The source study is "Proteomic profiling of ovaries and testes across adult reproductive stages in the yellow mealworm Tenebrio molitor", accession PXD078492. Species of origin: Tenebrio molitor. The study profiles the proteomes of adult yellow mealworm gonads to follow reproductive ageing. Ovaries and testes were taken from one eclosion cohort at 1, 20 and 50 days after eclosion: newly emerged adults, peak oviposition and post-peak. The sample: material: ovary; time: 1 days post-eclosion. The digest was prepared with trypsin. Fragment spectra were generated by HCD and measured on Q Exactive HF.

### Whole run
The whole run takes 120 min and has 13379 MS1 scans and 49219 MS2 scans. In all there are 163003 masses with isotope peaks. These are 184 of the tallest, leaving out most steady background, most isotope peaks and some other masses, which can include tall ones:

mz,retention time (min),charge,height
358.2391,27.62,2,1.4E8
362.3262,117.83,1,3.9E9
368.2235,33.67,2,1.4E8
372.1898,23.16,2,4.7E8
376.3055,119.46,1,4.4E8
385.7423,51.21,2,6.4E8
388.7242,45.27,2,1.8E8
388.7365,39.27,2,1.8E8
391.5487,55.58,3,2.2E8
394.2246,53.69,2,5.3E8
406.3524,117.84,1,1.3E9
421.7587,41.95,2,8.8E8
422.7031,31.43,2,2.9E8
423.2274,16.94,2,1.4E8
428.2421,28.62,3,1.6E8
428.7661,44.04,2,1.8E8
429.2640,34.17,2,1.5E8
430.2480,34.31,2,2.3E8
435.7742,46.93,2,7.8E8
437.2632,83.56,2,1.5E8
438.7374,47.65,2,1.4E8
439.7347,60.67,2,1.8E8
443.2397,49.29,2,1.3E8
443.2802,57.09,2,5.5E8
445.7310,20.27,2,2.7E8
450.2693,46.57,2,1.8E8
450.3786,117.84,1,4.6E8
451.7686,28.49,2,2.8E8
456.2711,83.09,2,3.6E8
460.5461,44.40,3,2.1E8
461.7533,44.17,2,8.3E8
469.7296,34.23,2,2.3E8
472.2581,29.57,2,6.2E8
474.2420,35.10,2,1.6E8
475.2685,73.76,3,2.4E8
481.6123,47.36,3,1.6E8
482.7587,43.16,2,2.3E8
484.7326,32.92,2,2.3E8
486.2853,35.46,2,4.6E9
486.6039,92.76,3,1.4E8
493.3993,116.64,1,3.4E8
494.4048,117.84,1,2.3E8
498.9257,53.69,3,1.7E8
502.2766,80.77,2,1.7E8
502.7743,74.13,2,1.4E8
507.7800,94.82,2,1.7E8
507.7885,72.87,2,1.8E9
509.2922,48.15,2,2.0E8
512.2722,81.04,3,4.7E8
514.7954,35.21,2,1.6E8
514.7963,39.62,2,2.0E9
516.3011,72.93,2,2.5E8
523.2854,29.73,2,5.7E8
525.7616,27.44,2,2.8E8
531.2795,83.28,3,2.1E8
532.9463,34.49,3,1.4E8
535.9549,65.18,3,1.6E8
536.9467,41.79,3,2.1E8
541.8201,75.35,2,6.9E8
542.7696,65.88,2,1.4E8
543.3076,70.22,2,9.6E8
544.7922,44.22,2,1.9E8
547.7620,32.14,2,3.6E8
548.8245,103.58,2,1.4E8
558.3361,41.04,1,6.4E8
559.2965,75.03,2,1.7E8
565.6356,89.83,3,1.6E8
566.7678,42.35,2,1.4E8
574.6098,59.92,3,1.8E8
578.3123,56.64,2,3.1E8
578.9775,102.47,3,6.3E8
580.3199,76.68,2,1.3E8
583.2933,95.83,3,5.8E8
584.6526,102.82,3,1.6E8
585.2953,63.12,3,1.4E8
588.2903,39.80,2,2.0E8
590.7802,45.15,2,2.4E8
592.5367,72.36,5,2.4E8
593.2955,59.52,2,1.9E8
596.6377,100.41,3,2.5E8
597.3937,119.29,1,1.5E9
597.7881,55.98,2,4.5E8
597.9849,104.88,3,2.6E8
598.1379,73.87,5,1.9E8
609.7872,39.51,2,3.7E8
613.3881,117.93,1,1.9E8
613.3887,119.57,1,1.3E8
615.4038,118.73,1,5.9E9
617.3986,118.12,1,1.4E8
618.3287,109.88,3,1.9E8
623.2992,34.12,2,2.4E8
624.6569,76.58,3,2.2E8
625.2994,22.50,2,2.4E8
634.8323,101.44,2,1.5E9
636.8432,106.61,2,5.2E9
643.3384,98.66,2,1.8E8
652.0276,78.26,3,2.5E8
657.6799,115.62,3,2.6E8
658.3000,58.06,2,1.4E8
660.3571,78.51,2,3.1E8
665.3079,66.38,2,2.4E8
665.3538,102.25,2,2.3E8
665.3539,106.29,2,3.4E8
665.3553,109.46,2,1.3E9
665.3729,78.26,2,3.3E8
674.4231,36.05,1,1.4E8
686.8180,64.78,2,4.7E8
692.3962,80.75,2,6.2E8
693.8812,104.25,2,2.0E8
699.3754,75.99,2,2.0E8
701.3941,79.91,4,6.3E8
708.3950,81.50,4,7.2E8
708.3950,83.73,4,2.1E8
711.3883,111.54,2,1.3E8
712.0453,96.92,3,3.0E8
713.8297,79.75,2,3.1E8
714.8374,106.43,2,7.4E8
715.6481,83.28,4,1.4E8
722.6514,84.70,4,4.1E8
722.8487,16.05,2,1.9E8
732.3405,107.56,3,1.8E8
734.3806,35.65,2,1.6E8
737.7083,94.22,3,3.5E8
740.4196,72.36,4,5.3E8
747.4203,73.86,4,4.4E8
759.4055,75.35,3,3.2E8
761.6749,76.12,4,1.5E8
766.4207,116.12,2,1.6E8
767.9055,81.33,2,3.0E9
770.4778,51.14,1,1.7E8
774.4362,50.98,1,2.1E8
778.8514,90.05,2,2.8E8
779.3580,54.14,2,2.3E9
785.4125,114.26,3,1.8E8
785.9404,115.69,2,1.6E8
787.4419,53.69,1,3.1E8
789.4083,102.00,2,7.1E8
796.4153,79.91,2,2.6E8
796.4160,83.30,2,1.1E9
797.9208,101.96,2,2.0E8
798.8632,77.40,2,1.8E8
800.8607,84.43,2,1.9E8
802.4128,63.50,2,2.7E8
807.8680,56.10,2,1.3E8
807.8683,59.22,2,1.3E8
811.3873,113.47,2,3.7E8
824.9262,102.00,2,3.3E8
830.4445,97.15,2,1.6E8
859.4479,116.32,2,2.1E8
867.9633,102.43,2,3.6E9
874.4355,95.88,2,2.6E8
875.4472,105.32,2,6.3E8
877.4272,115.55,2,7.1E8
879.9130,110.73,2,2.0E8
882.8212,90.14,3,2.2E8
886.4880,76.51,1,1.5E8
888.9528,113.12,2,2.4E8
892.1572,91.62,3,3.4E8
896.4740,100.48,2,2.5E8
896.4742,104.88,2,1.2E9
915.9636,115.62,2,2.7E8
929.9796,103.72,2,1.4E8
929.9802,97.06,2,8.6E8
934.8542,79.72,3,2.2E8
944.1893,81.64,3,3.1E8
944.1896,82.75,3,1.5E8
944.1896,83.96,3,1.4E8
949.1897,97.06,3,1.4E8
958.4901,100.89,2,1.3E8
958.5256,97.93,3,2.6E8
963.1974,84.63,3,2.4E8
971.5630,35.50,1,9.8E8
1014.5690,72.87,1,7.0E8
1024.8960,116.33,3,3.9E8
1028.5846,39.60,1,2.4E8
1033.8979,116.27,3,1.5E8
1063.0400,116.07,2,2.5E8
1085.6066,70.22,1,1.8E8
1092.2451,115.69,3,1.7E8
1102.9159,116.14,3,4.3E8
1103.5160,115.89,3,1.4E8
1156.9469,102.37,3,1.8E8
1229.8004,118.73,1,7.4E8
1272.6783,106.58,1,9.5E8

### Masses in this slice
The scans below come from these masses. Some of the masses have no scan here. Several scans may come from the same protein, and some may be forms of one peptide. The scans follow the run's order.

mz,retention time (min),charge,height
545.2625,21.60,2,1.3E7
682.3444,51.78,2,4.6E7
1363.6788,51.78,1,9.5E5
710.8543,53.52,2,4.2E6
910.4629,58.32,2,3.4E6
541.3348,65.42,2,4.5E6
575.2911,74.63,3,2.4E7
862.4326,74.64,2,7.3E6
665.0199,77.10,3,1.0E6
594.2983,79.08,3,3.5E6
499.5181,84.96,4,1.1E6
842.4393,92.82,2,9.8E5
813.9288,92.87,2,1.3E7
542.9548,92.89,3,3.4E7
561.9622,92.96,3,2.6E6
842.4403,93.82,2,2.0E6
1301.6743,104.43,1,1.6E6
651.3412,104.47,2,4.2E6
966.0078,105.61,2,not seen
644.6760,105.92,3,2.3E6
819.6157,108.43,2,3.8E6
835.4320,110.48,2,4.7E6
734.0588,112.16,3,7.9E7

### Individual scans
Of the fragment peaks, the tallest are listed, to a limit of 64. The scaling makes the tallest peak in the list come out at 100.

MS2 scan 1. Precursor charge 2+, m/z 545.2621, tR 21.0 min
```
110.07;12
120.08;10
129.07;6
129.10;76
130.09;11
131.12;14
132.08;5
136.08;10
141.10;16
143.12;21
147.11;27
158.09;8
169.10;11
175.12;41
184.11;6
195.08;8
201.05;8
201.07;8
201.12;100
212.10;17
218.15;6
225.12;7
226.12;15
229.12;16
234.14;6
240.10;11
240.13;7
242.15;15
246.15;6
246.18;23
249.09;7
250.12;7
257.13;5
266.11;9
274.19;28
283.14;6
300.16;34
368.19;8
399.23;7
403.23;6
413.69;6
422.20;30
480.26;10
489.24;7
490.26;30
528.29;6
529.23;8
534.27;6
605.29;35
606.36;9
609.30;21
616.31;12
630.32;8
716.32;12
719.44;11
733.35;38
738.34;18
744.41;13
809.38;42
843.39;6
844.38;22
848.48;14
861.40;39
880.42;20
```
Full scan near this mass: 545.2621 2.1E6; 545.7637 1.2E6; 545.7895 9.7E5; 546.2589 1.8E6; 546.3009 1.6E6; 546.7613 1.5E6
Interpretation: DIQQDSEVR - 99%
Explained peaks: 175.12 -> y1+ | 274.19 -> y2+ | 403.23 -> y3+ | 490.26 -> y4+ | 605.29 -> y5+ | 733.35 -> y6+ | 861.40 -> y7+ | 229.12 -> b2+ | 158.09 -> y1-NH3+ | 716.32 -> y6-NH3+ | 843.39 -> y7-H2O+ | 844.38 -> y7-NH3+ | 422.20 -> y7-H2O++ | 201.12 -> a2+

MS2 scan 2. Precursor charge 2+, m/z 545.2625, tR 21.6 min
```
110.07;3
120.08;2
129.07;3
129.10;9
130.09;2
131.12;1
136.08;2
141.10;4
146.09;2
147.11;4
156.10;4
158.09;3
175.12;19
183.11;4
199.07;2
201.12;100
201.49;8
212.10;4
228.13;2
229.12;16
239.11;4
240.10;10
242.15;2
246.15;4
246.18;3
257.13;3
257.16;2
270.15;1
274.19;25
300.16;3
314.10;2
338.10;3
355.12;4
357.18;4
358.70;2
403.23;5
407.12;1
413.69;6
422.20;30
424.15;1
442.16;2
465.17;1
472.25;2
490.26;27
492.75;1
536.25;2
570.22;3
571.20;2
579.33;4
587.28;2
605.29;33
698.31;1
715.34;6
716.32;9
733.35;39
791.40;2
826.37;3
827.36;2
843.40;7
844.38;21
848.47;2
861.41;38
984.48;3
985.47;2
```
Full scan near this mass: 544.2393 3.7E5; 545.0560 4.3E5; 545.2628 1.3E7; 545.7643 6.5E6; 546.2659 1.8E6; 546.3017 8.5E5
Same precursor as scan 1. The peaks in common include that scan's b2+, y1+, y2+, y3+, y4+, y5+, y6+ and y7+.
Interpretation: DIQQDSEVR - 99%
Explained peaks: 175.12 -> y1+ | 274.19 -> y2+ | 403.23 -> y3+ | 490.26 -> y4+ | 605.29 -> y5+ | 733.35 -> y6+ | 861.41 -> y7+ | 229.12 -> b2+ | 357.18 -> b3+ | 158.09 -> y1-NH3+ | 257.16 -> y2-NH3+ | 472.25 -> y4-H2O+ | 587.28 -> y5-H2O+ | 715.34 -> y6-H2O+ | 716.32 -> y6-NH3+ | 843.40 -> y7-H2O+ | 844.38 -> y7-NH3+ | 422.20 -> y7-H2O++ | 201.12 -> a2+ | 242.15 -> internal-IQ | 257.13 -> internal-QQ

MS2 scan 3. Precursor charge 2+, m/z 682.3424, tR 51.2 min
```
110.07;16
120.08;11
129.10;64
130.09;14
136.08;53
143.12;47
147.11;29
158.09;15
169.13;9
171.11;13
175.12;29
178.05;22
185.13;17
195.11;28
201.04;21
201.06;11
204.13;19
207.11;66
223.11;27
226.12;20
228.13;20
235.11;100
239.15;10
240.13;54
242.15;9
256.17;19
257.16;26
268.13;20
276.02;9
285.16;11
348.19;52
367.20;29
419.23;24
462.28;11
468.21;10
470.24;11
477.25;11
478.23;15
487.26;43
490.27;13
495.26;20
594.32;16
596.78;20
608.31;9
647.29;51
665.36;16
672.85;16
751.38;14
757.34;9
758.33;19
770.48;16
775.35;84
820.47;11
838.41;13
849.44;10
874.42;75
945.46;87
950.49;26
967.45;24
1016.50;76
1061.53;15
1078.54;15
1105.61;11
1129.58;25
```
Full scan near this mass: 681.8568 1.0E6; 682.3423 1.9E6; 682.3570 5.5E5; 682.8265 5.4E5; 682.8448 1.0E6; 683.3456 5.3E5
Interpretation: AYLAAVQC(+57.02)PTNR - 99%
Explained peaks: 175.12 -> y1+ | 487.26 -> y4+ | 647.29 -> y5+ | 775.35 -> y6+ | 874.42 -> y7+ | 945.46 -> y8+ | 1016.50 -> y9+ | 1129.58 -> y10+ | 235.11 -> b2+ | 348.19 -> b3+ | 419.23 -> b4+ | 490.27 -> b5+ | 158.09 -> y1-NH3+ | 470.24 -> y4-NH3+ | 757.34 -> y6-H2O+ | 758.33 -> y6-NH3+ | 207.11 -> a2+ | 143.12 -> internal-AV-CO | 171.11 -> internal-AV | 185.13 -> internal-LA | 228.13 -> internal-VQ | 242.15 -> internal-AAV | 256.17 -> internal-LAA | 136.08 -> imm(Y)

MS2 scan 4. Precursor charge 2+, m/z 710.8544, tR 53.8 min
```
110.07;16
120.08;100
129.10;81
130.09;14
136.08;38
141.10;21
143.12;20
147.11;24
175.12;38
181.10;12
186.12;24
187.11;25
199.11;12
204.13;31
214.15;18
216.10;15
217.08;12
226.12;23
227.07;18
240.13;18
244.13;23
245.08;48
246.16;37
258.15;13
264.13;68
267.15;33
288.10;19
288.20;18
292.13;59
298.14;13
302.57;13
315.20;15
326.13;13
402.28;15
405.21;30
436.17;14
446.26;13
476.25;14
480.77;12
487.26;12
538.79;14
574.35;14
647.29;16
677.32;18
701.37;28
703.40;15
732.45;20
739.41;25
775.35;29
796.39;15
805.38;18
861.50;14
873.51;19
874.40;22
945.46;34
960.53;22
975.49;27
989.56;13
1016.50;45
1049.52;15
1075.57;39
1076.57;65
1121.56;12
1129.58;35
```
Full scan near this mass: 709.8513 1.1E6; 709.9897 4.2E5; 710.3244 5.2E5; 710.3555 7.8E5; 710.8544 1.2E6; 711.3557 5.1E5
Compared with scan 3, this peptide measures about 57.02 Da heavier. Shared peaks include scan 3's y1+, y4+, y5+, y6+, y8+, y9+ and y10+. Moved by the same mass: scan 3's b2+ to 292.13, b3+ to 405.21, b4+ to 476.25.
Interpretation: (+57.02)-AYLAAVQC(+57.02)PTNR - 70%
Explained peaks: 175.12 -> y1+ | 487.26 -> y4+ | 647.29 -> y5+ | 775.35 -> y6+ | 945.46 -> y8+ | 1016.50 -> y9+ | 1129.58 -> y10+ | 292.13 -> b2+ | 405.21 -> b3+ | 476.25 -> b4+ | 264.13 -> a2+ | 136.08 -> imm(Y)

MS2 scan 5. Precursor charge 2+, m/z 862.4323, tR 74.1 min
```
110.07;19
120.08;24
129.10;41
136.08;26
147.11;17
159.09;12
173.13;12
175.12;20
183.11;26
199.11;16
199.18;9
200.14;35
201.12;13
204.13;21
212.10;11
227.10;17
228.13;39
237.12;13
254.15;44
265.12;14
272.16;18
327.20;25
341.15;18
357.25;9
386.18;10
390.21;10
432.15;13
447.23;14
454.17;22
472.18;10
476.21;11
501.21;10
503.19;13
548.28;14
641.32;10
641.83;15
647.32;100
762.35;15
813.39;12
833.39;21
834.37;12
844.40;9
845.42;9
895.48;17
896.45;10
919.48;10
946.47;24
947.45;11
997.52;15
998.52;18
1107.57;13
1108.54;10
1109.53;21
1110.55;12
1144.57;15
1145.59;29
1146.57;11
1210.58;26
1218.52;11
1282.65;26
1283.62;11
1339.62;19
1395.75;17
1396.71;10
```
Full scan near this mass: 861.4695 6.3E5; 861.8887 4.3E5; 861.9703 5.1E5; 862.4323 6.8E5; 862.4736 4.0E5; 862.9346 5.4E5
Interpretation: VTALETYLADPC(+57.02)KDK - 99%
Explained peaks: 147.11 -> y1+ | 647.32 -> y5+ | 762.35 -> y6+ | 833.39 -> y7+ | 946.47 -> y8+ | 1109.53 -> y9+ | 1210.58 -> y10+ | 1339.62 -> y11+ | 201.12 -> b2+ | 272.16 -> b3+ | 129.10 -> y1-H2O+ | 183.11 -> b2-H2O+ | 254.15 -> b3-H2O+ | 173.13 -> a2+ | 136.08 -> imm(Y)

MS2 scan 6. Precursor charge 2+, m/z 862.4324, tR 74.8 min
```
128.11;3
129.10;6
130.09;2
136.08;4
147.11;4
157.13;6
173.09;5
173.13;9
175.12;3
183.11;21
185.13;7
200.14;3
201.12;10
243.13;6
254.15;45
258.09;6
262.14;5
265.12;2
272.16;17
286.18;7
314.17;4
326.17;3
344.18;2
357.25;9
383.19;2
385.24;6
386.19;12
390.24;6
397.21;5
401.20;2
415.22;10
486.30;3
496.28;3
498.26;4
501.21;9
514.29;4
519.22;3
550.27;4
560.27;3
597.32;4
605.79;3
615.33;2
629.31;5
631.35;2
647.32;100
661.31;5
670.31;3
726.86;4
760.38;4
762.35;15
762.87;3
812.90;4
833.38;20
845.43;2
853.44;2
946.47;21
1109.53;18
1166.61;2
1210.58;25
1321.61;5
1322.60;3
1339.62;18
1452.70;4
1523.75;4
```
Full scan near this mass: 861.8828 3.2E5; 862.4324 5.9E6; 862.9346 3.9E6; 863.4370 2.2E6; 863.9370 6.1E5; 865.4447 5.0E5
The same precursor as scan 5. Shared peaks include scan 5's y1+, y5+, y6+, y7+, y8+, y9+, y10+ and y11+.
Interpretation: VTALETYLADPC(+57.02)KDK - 99%
Explained peaks: 147.11 -> y1+ | 262.14 -> y2+ | 390.24 -> y3+ | 550.27 -> y4+ | 647.32 -> y5+ | 762.35 -> y6+ | 833.38 -> y7+ | 946.47 -> y8+ | 1109.53 -> y9+ | 1210.58 -> y10+ | 605.79 -> y10++ | 1339.62 -> y11+ | 670.31 -> y11++ | 1452.70 -> y12+ | 726.86 -> y12++ | 1523.75 -> y13+ | 812.90 -> y14++ | 201.12 -> b2+ | 272.16 -> b3+ | 385.24 -> b4+ | 514.29 -> b5+ | 615.33 -> b6+ | 129.10 -> y1-H2O+ | 130.09 -> y1-NH3+ | 629.31 -> y5-H2O+ | 1321.61 -> y11-H2O+ | 1322.60 -> y11-NH3+ | 661.31 -> y11-H2O++ | 183.11 -> b2-H2O+ | 254.15 -> b3-H2O+ | 496.28 -> b5-H2O+ | 597.32 -> b6-H2O+ | 760.38 -> b7-H2O+ | 173.13 -> a2+ | 357.25 -> a4+ | 157.13 -> internal-AL-CO | 173.09 -> internal-TA | 185.13 -> internal-AL | 243.13 -> internal-LE | 258.09 -> internal-PC(+57.02) | 265.12 -> internal-TY | 286.18 -> internal-TAL | 314.17 -> internal-ALE | 326.17 -> internal-LET-H2O | 344.18 -> internal-LET | 386.19 -> internal-PC(+57.02)K | 397.21 -> internal-LADP | 415.22 -> internal-TALE | 501.21 -> internal-DPC(+57.02)K | 136.08 -> imm(Y)

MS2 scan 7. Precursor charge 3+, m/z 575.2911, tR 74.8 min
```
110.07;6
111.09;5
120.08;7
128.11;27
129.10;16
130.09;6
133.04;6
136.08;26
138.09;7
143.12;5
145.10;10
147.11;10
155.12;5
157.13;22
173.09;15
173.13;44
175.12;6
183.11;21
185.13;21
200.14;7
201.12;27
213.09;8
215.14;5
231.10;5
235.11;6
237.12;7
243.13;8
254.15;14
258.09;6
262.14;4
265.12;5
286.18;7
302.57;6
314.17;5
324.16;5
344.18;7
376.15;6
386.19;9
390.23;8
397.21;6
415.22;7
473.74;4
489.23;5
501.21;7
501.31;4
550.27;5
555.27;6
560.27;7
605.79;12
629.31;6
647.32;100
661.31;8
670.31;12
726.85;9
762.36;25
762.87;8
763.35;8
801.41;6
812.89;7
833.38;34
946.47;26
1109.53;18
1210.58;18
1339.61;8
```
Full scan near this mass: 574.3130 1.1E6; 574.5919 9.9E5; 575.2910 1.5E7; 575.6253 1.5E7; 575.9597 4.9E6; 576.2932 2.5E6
The same neutral mass as scan 6, in a different charge state and at about the same time. Shared peaks include that scan's y8+, y9+, y10+, y10++, y11+, y11++, y12++ and y14++.
Interpretation: VTALETYLADPC(+57.02)KDK - 99%
Explained peaks: 147.11 -> y1+ | 262.14 -> y2+ | 390.23 -> y3+ | 550.27 -> y4+ | 647.32 -> y5+ | 324.16 -> y5++ | 833.38 -> y7+ | 946.47 -> y8+ | 473.74 -> y8++ | 1109.53 -> y9+ | 555.27 -> y9++ | 1210.58 -> y10+ | 605.79 -> y10++ | 1339.61 -> y11+ | 670.31 -> y11++ | 726.85 -> y12++ | 812.89 -> y14++ | 201.12 -> b2+ | 129.10 -> y1-H2O+ | 130.09 -> y1-NH3+ | 629.31 -> y5-H2O+ | 661.31 -> y11-H2O++ | 183.11 -> b2-H2O+ | 254.15 -> b3-H2O+ | 173.13 -> a2+ | 145.10 -> internal-TA-CO | 157.13 -> internal-AL-CO | 173.09 -> internal-TA | 185.13 -> internal-AL | 213.09 -> internal-DP | 215.14 -> internal-LE-CO | 231.10 -> internal-ET | 237.12 -> internal-TY-CO | 243.13 -> internal-LE | 258.09 -> internal-PC(+57.02) | 265.12 -> internal-TY | 286.18 -> internal-TAL | 314.17 -> internal-ALE | 344.18 -> internal-LET | 386.19 -> internal-PC(+57.02)K | 397.21 -> internal-LADP | 415.22 -> internal-TALE | 501.21 -> internal-DPC(+57.02)K | 133.04 -> imm(C(cam)) | 136.08 -> imm(Y)

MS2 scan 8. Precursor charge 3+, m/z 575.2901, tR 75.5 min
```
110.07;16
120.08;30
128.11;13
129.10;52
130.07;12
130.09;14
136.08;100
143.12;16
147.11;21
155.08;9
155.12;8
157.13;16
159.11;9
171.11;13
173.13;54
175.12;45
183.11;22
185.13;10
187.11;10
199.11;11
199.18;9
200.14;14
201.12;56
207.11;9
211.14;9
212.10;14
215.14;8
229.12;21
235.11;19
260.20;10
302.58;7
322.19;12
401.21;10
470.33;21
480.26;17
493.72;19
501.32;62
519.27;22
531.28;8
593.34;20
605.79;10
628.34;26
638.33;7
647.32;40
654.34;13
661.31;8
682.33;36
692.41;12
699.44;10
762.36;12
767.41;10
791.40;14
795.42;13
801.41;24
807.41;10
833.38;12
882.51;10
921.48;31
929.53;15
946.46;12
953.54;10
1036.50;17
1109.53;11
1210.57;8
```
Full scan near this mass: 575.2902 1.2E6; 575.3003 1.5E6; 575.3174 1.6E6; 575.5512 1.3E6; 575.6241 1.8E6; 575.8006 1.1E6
The same neutral mass as scan 5, at another charge. Shared peaks include scan 5's b2+, y1+, y5+, y6+, y7+, y8+, y9+ and y10+.
Interpretation: VTALETYLADPC(+57.02)KDK - 99%
Explained peaks: 147.11 -> y1+ | 647.32 -> y5+ | 762.36 -> y6+ | 833.38 -> y7+ | 946.46 -> y8+ | 1109.53 -> y9+ | 1210.57 -> y10+ | 605.79 -> y10++ | 201.12 -> b2+ | 129.10 -> y1-H2O+ | 130.09 -> y1-NH3+ | 187.11 -> y3-NH3++ | 661.31 -> y11-H2O++ | 183.11 -> b2-H2O+ | 173.13 -> a2+ | 136.08 -> imm(Y)

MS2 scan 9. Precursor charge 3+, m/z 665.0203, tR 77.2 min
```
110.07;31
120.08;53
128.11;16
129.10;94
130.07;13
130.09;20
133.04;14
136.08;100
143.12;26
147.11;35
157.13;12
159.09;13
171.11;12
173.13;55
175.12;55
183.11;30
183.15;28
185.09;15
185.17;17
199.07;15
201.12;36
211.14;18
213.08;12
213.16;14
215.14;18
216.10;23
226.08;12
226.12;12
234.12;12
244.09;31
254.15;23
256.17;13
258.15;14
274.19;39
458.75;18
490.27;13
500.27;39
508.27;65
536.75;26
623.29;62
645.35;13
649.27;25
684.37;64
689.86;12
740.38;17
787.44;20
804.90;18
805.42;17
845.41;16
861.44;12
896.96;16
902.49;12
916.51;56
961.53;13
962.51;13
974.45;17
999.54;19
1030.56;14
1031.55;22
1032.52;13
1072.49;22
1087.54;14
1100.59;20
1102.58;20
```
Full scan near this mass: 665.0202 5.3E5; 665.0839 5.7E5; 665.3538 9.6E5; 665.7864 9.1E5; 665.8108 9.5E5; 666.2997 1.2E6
Compared with scan 7, the neutral mass is about 269.19 Da heavier. Shared peaks include that scan's b2+. Shifted by that mass, divided by the ion's charge: scan 7's y5+ to 916.51 (y7+ here), y5++ to 458.75 (y7++ here), y7+ to 1102.58 (y9+ here), y9++ to 689.86 (y11++ here), y10++ to 740.38 (y12++ here).
Interpretation: VTALETYLADPC(+57.02)KDKLR - 99%
Explained peaks: 175.12 -> y1+ | 916.51 -> y7+ | 458.75 -> y7++ | 1102.58 -> y9+ | 689.86 -> y11++ | 740.38 -> y12++ | 804.90 -> y13++ | 861.44 -> y14++ | 896.96 -> y15++ | 201.12 -> b2+ | 962.51 -> b9+ | 183.11 -> b2-H2O+ | 254.15 -> b3-H2O+ | 173.13 -> a2+ | 133.04 -> imm(C(cam)) | 136.08 -> imm(Y)

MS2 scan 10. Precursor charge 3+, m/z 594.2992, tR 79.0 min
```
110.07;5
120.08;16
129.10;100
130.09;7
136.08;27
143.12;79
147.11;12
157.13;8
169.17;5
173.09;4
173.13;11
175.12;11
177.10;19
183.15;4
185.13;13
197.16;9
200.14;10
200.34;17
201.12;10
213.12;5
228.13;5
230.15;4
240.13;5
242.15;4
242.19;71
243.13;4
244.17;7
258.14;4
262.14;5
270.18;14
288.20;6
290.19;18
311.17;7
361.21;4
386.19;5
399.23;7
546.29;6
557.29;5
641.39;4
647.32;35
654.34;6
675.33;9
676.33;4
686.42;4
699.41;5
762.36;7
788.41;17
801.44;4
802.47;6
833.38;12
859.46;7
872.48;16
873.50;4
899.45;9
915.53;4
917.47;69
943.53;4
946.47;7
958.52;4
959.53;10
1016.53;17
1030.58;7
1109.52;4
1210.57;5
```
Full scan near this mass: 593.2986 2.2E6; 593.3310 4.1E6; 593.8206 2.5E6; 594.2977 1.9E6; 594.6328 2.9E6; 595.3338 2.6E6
Against scan 7, this peptide measures about 57.02 Da heavier. The peaks in common include scan 7's y1+, y2+, y5+, y7+, y8+, y9+ and y10+. Moved by the same mass: scan 7's b2+ to 258.14.
Interpretation: (+57.02)-VTALETYLADPC(+57.02)KDK - 70%
Explained peaks: 147.11 -> y1+ | 262.14 -> y2+ | 647.32 -> y5+ | 833.38 -> y7+ | 946.47 -> y8+ | 1109.52 -> y9+ | 1210.57 -> y10+ | 258.14 -> b2+ | 130.09 -> y1-NH3+ | 240.13 -> b2-H2O+ | 311.17 -> b3-H2O+ | 654.34 -> b6-H2O+ | 129.10 -> a1+ | 230.15 -> a2+ | 386.19 -> internal-PC(+57.02)K | 136.08 -> imm(Y)

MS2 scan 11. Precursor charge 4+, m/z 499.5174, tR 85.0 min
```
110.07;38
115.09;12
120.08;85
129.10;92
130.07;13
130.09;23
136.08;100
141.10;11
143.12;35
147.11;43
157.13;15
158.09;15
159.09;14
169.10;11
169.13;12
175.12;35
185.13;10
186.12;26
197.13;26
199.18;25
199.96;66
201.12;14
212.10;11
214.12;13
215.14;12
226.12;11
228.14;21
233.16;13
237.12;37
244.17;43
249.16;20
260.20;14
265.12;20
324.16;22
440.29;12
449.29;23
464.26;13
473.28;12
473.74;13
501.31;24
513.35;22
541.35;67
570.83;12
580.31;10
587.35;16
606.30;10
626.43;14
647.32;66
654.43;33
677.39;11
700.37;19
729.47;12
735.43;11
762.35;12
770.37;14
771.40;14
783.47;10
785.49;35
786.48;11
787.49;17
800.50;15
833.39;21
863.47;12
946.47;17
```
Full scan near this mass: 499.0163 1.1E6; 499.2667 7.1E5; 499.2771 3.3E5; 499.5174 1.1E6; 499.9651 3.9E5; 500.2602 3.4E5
Interpretation: LRVTALETYLADPC(+57.02)KDK via the M+2 peak - 99%
Explained peaks: 147.11 -> y1+ | 647.32 -> y5+ | 324.16 -> y5++ | 762.35 -> y6+ | 833.39 -> y7+ | 946.47 -> y8+ | 473.74 -> y8++ | 541.35 -> b5+ | 654.43 -> b6+ | 783.47 -> b7+ | 129.10 -> y1-H2O+ | 130.09 -> y1-NH3+ | 513.35 -> a5+ | 626.43 -> a6+ | 136.08 -> imm(Y)

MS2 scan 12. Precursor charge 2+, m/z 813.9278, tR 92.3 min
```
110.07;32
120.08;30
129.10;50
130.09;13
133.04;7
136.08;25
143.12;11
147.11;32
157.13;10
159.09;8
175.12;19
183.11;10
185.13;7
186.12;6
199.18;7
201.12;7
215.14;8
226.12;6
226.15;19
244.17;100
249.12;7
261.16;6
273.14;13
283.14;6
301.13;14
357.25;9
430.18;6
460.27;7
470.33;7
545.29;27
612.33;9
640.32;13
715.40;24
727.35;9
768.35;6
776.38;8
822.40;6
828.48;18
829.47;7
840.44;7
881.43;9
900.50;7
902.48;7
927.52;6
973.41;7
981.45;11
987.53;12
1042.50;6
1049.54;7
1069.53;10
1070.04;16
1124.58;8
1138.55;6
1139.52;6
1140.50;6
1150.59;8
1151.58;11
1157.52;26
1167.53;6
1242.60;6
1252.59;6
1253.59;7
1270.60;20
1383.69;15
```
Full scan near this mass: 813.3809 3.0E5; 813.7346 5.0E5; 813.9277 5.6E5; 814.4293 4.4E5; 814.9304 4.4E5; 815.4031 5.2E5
Interpretation: ALGNFHSLSDDILPK - 99%
Explained peaks: 147.11 -> y1+ | 244.17 -> y2+ | 357.25 -> y3+ | 470.33 -> y4+ | 900.50 -> y8+ | 987.53 -> y9+ | 185.13 -> b2+ | 640.32 -> b6+ | 727.35 -> b7+ | 840.44 -> b8+ | 1042.50 -> b10+ | 1157.52 -> b11+ | 1270.60 -> b12+ | 1383.69 -> b13+ | 129.10 -> y1-H2O+ | 130.09 -> y1-NH3+ | 226.15 -> y2-H2O+ | 1139.52 -> b11-H2O+ | 1140.50 -> b11-NH3+ | 1252.59 -> b12-H2O+ | 1253.59 -> b12-NH3+ | 157.13 -> a2+ | 1242.60 -> a12+ | 183.11 -> internal-SL-H2O | 201.12 -> internal-SL | 110.07 -> imm(H) | 120.08 -> imm(F)

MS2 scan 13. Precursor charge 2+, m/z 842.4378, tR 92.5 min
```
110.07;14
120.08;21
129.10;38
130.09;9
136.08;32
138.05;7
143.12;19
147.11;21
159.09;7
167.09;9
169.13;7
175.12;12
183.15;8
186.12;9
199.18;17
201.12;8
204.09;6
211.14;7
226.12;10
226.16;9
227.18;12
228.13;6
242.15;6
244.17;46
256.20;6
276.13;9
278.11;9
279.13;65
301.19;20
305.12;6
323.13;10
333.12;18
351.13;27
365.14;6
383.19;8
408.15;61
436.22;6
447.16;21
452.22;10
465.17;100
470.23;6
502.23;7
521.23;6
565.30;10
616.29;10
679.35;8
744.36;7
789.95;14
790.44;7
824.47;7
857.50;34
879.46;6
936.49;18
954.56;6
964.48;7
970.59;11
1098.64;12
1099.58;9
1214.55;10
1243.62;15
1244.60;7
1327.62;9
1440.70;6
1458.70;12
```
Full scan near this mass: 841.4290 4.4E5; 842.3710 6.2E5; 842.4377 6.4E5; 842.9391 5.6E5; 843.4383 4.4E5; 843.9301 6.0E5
Interpretation: (+57.02)-ALGNFHSLSDDILPK - 25%; or ALGNFH(+57.02)SLSDDILPK - 5%
Explained peaks (first sequence): 147.11 -> y1+ | 244.17 -> y2+ | 242.15 -> b2+ | 1214.55 -> b11+ | 1327.62 -> b12+ | 1440.70 -> b13+ | 129.10 -> y1-H2O+ | 130.09 -> y1-NH3+ | 226.16 -> y2-H2O+ | 879.46 -> b8-H2O+ | 110.07 -> imm(H) | 120.08 -> imm(F)

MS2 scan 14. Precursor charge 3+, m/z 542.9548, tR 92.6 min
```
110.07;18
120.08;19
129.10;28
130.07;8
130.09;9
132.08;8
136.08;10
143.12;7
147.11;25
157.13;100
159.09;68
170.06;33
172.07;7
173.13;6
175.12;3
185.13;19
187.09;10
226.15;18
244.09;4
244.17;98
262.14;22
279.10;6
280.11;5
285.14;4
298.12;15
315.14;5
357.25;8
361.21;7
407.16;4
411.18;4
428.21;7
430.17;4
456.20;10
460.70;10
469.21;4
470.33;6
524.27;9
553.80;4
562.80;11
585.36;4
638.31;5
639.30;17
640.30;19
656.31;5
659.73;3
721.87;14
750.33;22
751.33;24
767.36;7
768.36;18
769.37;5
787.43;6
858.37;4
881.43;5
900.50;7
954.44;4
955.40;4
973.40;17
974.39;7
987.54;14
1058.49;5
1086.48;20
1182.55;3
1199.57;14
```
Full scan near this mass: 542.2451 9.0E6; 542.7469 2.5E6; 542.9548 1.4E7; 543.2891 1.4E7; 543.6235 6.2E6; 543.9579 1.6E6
The same neutral mass as scan 12, at another charge and at about the same time. Shared peaks include scan 12's b2+, y1+, y2+, y3+, y4+, y8+ and y9+.
Interpretation: ALGNFHSLSDDILPK - 99%
Explained peaks: 147.11 -> y1+ | 244.17 -> y2+ | 357.25 -> y3+ | 470.33 -> y4+ | 585.36 -> y5+ | 787.43 -> y7+ | 900.50 -> y8+ | 987.54 -> y9+ | 562.80 -> y10++ | 721.87 -> y13++ | 185.13 -> b2+ | 129.10 -> y1-H2O+ | 130.09 -> y1-NH3+ | 226.15 -> y2-H2O+ | 553.80 -> y10-H2O++ | 157.13 -> a2+ | 172.07 -> internal-GN | 285.14 -> internal-FH | 456.20 -> internal-GNFH | 110.07 -> imm(H) | 120.08 -> imm(F)

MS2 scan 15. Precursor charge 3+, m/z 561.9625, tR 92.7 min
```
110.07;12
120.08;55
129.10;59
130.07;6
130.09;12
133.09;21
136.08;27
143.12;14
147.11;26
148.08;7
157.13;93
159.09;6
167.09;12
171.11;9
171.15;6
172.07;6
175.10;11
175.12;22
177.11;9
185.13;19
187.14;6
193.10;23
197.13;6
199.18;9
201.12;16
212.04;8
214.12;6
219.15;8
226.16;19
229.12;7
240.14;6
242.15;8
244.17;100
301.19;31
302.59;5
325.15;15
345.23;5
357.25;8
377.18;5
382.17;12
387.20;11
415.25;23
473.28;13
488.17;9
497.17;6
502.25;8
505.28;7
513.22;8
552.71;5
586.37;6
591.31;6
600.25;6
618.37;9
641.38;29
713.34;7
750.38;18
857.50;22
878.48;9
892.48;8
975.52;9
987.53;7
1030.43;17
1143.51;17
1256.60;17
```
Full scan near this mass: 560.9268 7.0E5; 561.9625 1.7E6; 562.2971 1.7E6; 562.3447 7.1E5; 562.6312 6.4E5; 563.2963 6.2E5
Compared with scan 14, this peptide measures about 57.02 Da heavier. Shared peaks include scan 14's b2+, y1+, y2+, y3+ and y9+. Shifted by that mass, divided by the ion's charge: that scan's y10++ to 591.31, y13++ to 750.38.
Interpretation: ALGNFH(+57.02)SLSDDILPK - 80%; or ALGNFHSLSD(+57.02)DILPK - 5%
Explained peaks (first sequence): 147.11 -> y1+ | 244.17 -> y2+ | 357.25 -> y3+ | 987.53 -> y9+ | 591.31 -> y10++ | 750.38 -> y13++ | 185.13 -> b2+ | 242.15 -> b3+ | 129.10 -> y1-H2O+ | 130.09 -> y1-NH3+ | 226.16 -> y2-H2O+ | 157.13 -> a2+ | 513.22 -> internal-GNFH(+57.02) | 110.07 -> imm(H) | 120.08 -> imm(F)

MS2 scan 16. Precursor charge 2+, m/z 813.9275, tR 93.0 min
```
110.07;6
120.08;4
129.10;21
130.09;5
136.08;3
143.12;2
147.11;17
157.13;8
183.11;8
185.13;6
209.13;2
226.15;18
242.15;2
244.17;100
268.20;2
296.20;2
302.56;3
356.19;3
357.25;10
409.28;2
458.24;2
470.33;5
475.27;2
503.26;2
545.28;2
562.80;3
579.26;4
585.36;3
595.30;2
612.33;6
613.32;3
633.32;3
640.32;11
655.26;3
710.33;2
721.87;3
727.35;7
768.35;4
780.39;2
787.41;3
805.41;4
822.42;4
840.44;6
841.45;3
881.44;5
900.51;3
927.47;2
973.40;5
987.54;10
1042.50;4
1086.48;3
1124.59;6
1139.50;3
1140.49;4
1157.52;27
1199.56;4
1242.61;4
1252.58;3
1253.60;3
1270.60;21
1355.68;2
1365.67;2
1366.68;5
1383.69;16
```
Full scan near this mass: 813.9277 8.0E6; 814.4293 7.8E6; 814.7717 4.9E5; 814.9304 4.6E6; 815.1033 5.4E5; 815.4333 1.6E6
The same precursor as scan 12. Shared peaks include scan 12's b12+, b13+, y1+, y2+, y3+, y4+, y8+ and y9+.
Interpretation: ALGNFHSLSDDILPK - 99%
Explained peaks: 147.11 -> y1+ | 244.17 -> y2+ | 357.25 -> y3+ | 470.33 -> y4+ | 585.36 -> y5+ | 787.41 -> y7+ | 900.51 -> y8+ | 987.54 -> y9+ | 1124.59 -> y10+ | 562.80 -> y10++ | 721.87 -> y13++ | 185.13 -> b2+ | 242.15 -> b3+ | 356.19 -> b4+ | 503.26 -> b5+ | 640.32 -> b6+ | 727.35 -> b7+ | 840.44 -> b8+ | 927.47 -> b9+ | 1042.50 -> b10+ | 1157.52 -> b11+ | 579.26 -> b11++ | 1270.60 -> b12+ | 1383.69 -> b13+ | 129.10 -> y1-H2O+ | 130.09 -> y1-NH3+ | 226.15 -> y2-H2O+ | 822.42 -> b8-H2O+ | 1139.50 -> b11-H2O+ | 1140.49 -> b11-NH3+ | 1252.58 -> b12-H2O+ | 1365.67 -> b13-H2O+ | 157.13 -> a2+ | 475.27 -> a5+ | 612.33 -> a6+ | 1242.61 -> a12+ | 805.41 -> precursor-NH3++ | 110.07 -> imm(H) | 120.08 -> imm(F)

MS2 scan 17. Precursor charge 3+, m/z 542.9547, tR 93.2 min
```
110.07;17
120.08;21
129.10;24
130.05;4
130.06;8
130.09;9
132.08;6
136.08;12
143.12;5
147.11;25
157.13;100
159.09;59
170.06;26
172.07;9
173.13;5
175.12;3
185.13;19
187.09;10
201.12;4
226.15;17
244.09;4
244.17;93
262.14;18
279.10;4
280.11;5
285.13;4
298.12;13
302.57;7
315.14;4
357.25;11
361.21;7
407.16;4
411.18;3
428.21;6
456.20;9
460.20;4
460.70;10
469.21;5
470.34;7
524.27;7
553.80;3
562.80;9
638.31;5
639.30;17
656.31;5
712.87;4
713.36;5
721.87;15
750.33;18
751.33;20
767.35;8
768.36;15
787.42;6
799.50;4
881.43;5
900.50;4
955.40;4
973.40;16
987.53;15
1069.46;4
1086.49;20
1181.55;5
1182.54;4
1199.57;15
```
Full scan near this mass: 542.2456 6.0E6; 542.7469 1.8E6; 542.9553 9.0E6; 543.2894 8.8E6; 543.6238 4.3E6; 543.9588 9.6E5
The same precursor as scan 14. The peaks in common include that scan's y2+, y3+, y4+, y7+, y8+, y9+, y10++ and y13++.
Interpretation: ALGNFHSLSDDILPK - 99%
Explained peaks: 147.11 -> y1+ | 244.17 -> y2+ | 357.25 -> y3+ | 470.34 -> y4+ | 787.42 -> y7+ | 900.50 -> y8+ | 987.53 -> y9+ | 562.80 -> y10++ | 721.87 -> y13++ | 185.13 -> b2+ | 129.10 -> y1-H2O+ | 130.09 -> y1-NH3+ | 226.15 -> y2-H2O+ | 553.80 -> y10-H2O++ | 712.87 -> y13-H2O++ | 157.13 -> a2+ | 172.07 -> internal-GN | 173.13 -> internal-SL-CO | 201.12 -> internal-SL | 285.13 -> internal-FH | 456.20 -> internal-GNFH | 110.07 -> imm(H) | 120.08 -> imm(F) | 713.36 -> y13-H2O++ 13C

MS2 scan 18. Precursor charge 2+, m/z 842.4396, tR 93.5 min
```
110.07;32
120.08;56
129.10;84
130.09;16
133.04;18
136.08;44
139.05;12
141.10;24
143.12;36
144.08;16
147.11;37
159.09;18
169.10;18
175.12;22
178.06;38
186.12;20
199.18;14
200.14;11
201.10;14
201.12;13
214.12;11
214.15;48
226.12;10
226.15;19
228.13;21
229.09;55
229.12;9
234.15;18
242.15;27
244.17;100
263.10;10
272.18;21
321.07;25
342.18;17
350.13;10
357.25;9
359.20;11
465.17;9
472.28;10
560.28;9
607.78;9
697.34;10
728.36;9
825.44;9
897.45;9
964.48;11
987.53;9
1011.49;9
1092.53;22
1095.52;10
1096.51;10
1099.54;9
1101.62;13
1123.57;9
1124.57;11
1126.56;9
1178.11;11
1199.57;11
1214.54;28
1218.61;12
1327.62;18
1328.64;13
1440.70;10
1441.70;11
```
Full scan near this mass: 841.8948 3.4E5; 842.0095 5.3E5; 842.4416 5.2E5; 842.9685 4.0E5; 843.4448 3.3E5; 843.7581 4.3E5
Relative to scan 14, this peptide measures about 57.02 Da heavier. The peaks in common include that scan's y1+, y2+, y3+ and y9+. Shifted by that mass: scan 14's b2+ to 242.15.
Interpretation: (+57.02)-ALGNFHSLSDDILPK - 65%
Explained peaks: 147.11 -> y1+ | 244.17 -> y2+ | 357.25 -> y3+ | 987.53 -> y9+ | 242.15 -> b2+ | 560.28 -> b5+ | 697.34 -> b6+ | 897.45 -> b8+ | 1214.54 -> b11+ | 607.78 -> b11++ | 1327.62 -> b12+ | 1440.70 -> b13+ | 129.10 -> y1-H2O+ | 130.09 -> y1-NH3+ | 226.15 -> y2-H2O+ | 214.15 -> a2+ | 110.07 -> imm(H) | 120.08 -> imm(F) | 1441.70 -> b13+ 13C

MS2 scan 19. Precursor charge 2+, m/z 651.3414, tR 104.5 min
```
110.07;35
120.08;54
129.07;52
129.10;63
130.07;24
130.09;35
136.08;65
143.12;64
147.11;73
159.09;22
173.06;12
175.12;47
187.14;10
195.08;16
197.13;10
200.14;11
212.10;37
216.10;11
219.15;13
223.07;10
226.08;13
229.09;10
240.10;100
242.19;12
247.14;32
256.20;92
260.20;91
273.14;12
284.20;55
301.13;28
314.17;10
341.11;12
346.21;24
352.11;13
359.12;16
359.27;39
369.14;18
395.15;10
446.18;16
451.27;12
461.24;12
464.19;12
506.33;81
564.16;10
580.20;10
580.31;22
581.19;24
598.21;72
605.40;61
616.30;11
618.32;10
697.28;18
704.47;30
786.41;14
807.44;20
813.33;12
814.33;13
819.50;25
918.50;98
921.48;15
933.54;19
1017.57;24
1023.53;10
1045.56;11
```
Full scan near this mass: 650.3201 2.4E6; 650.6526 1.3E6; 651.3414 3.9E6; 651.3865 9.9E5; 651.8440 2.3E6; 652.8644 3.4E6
Interpretation: (-17.03)-QQENDVVFVLK - 99%
Explained peaks: 147.11 -> y1+ | 260.20 -> y2+ | 359.27 -> y3+ | 506.33 -> y4+ | 605.40 -> y5+ | 704.47 -> y6+ | 819.50 -> y7+ | 933.54 -> y8+ | 240.10 -> b2+ | 369.14 -> b3+ | 598.21 -> b5+ | 697.28 -> b6+ | 129.10 -> y1-H2O+ | 130.09 -> y1-NH3+ | 242.19 -> y2-H2O+ | 1045.56 -> y9-NH3+ | 223.07 -> b2-NH3+ | 352.11 -> b3-NH3+ | 580.20 -> b5-H2O+ | 581.19 -> b5-NH3+ | 212.10 -> a2+ | 219.15 -> internal-VF-CO | 247.14 -> internal-VF | 314.17 -> internal-DVV | 341.11 -> internal-END-H2O | 346.21 -> internal-VVF | 359.12 -> internal-END | 461.24 -> internal-DVVF | 120.08 -> imm(F)

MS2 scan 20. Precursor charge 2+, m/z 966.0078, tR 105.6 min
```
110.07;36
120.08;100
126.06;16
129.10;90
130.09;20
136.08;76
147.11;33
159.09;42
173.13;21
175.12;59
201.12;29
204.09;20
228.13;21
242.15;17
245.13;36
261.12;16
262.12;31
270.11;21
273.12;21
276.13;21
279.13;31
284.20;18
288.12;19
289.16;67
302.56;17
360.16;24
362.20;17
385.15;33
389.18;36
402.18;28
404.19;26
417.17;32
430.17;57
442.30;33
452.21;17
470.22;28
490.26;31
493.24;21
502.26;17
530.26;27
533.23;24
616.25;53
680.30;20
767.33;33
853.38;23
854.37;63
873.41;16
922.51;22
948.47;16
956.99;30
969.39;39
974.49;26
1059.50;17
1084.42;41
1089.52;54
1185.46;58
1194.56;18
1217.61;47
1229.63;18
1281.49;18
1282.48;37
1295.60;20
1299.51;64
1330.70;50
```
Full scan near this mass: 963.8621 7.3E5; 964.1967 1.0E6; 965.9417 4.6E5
Interpretation: ESALSILKDIQQDSEVR - 90%
Explained peaks: 175.12 -> y1+ | 490.26 -> y4+ | 974.49 -> y8+ | 1089.52 -> y9+ | 1217.61 -> y10+ | 1330.70 -> y11+ | 288.12 -> b3+ | 270.11 -> b3-H2O+ | 470.22 -> b5-H2O+ | 956.99 -> precursor-H2O++

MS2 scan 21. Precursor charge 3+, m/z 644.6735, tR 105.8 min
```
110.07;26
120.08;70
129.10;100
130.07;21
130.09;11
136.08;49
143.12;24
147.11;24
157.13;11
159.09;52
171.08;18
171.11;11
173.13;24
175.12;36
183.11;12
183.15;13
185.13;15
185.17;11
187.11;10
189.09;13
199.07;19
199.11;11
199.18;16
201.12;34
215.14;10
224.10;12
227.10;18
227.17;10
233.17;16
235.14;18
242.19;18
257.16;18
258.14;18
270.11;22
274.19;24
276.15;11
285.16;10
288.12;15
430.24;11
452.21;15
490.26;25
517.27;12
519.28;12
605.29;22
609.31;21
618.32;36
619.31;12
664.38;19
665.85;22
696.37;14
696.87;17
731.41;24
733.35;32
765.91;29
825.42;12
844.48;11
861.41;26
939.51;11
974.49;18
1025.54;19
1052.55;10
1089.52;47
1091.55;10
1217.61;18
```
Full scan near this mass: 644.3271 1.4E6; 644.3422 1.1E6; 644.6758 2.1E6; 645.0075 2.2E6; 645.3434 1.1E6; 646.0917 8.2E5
Interpretation: ESALSILKDIQQDSEVR via the M+1 peak - 99%
Explained peaks: 175.12 -> y1+ | 274.19 -> y2+ | 490.26 -> y4+ | 605.29 -> y5+ | 733.35 -> y6+ | 861.41 -> y7+ | 974.49 -> y8+ | 1089.52 -> y9+ | 1217.61 -> y10+ | 609.31 -> y10++ | 665.85 -> y11++ | 765.91 -> y13++ | 288.12 -> b3+ | 257.16 -> y2-NH3+ | 199.07 -> b2-H2O+ | 270.11 -> b3-H2O+ | 939.51 -> b9-H2O+ | 189.09 -> a2+

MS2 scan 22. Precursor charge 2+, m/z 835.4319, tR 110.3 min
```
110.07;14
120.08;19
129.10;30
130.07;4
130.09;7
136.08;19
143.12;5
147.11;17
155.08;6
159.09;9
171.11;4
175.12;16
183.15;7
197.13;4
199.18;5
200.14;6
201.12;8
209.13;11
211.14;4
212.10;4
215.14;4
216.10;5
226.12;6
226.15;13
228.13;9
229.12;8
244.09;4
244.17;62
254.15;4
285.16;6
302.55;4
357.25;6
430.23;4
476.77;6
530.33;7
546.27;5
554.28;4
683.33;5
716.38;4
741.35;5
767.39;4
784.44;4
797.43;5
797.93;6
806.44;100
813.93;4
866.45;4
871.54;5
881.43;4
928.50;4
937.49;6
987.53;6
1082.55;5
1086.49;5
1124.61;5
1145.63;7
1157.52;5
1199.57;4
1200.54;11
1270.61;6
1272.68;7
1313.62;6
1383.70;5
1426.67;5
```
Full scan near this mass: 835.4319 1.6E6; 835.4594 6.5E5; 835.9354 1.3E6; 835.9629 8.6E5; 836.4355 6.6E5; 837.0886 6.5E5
Against scan 14, the neutral mass is about 43.01 Da heavier. Shared peaks include that scan's y1+, y2+, y3+ and y9+. Moved by the same mass: that scan's b2+ to 228.13.
Interpretation: (+43.01)-ALGNFHSLSDDILPK - 85%
Explained peaks: 147.11 -> y1+ | 244.17 -> y2+ | 357.25 -> y3+ | 987.53 -> y9+ | 1124.61 -> y10+ | 228.13 -> b2+ | 285.16 -> b3+ | 546.27 -> b5+ | 683.33 -> b6+ | 1200.54 -> b11+ | 1313.62 -> b12+ | 129.10 -> y1-H2O+ | 130.09 -> y1-NH3+ | 226.15 -> y2-H2O+ | 200.14 -> a2+ | 110.07 -> imm(H) | 120.08 -> imm(F)

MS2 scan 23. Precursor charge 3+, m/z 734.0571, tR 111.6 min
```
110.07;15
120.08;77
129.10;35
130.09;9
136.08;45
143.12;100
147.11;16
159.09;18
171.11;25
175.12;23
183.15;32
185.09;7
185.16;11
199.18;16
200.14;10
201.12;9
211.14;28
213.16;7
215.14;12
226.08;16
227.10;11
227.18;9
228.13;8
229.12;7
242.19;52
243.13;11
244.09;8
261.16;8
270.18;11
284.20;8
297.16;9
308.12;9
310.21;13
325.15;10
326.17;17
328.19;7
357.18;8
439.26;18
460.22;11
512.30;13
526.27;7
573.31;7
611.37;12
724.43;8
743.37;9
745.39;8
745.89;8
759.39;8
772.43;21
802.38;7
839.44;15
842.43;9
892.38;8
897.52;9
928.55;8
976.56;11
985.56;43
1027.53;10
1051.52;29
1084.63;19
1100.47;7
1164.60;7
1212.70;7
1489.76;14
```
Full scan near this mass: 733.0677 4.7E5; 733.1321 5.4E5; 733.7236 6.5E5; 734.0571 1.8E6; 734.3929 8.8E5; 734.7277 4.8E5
Interpretation: AVLENEPSFQVGGFIVSHLR via the M+1 peak - 98%
Explained peaks: 175.12 -> y1+ | 512.30 -> y4+ | 611.37 -> y5+ | 928.55 -> y8+ | 985.56 -> y9+ | 1084.63 -> y10+ | 1212.70 -> y11+ | 772.43 -> y14++ | 171.11 -> b2+ | 284.20 -> b3+ | 143.12 -> a2+ | 357.18 -> internal-LEN | 460.22 -> internal-PSFQ | 110.07 -> imm(H) | 120.08 -> imm(F)

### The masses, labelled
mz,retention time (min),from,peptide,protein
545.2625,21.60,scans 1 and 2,DIQQDSEVR,Apolipophorin (A0A8J6LD42)
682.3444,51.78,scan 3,AYLAAVQC(+57.02)PTNR,Apolipophorin (A0A8J6LD42)
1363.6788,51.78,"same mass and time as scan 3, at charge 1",AYLAAVQC(+57.02)PTNR,Apolipophorin (A0A8J6LD42)
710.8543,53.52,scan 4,(+57.02)-AYLAAVQC(+57.02)PTNR (uncertain),"Apolipophorin (A0A8J6LD42), if the peptide is right"
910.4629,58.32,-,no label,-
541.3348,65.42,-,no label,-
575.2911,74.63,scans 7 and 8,VTALETYLADPC(+57.02)KDK,Apolipophorin (A0A8J6LD42)
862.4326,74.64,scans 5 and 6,VTALETYLADPC(+57.02)KDK,Apolipophorin (A0A8J6LD42)
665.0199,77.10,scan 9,VTALETYLADPC(+57.02)KDKLR,Apolipophorin (A0A8J6LD42)
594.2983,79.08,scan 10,(+57.02)-VTALETYLADPC(+57.02)KDK (uncertain),"Apolipophorin (A0A8J6LD42), if the peptide is right"
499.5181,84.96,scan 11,LRVTALETYLADPC(+57.02)KDK via the M+2 peak,Apolipophorin (A0A8J6LD42)
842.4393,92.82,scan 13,(+57.02)-ALGNFHSLSDDILPK (only a guess),"Apolipophorin (A0A8J6LD42), if the peptide is right"
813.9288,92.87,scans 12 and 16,ALGNFHSLSDDILPK,Apolipophorin (A0A8J6LD42)
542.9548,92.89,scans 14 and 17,ALGNFHSLSDDILPK,Apolipophorin (A0A8J6LD42)
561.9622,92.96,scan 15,ALGNFH(+57.02)SLSDDILPK (site uncertain),Apolipophorin (A0A8J6LD42)
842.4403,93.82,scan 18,(+57.02)-ALGNFHSLSDDILPK (uncertain),"Apolipophorin (A0A8J6LD42), if the peptide is right"
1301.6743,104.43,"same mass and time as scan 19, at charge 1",(-17.03)-QQENDVVFVLK,Apolipophorin (A0A8J6LD42)
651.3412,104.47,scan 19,(-17.03)-QQENDVVFVLK,Apolipophorin (A0A8J6LD42)
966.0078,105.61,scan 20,ESALSILKDIQQDSEVR,Apolipophorin (A0A8J6LD42)
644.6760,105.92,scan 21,ESALSILKDIQQDSEVR via the M+1 peak,Apolipophorin (A0A8J6LD42)
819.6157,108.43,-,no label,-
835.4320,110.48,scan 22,(+43.01)-ALGNFHSLSDDILPK,Apolipophorin (A0A8J6LD42)
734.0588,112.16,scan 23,AVLENEPSFQVGGFIVSHLR via the M+1 peak,Apolipophorin (A0A8J6LD42)

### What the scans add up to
- Scans 1, 2, 3, 5, 6, 7, 8, 9, 11, 12, 14, 15, 16, 17, 19, 20, 21, 22 and 23: 9 peptides of Apolipophorin (GEV33_014302, A0A8J6LD42). These scans cover residues 461-486, 500-535, 538-549 and 556-575 of its 3355 residues. Scans 4, 10, 13 and 18 may belong here too.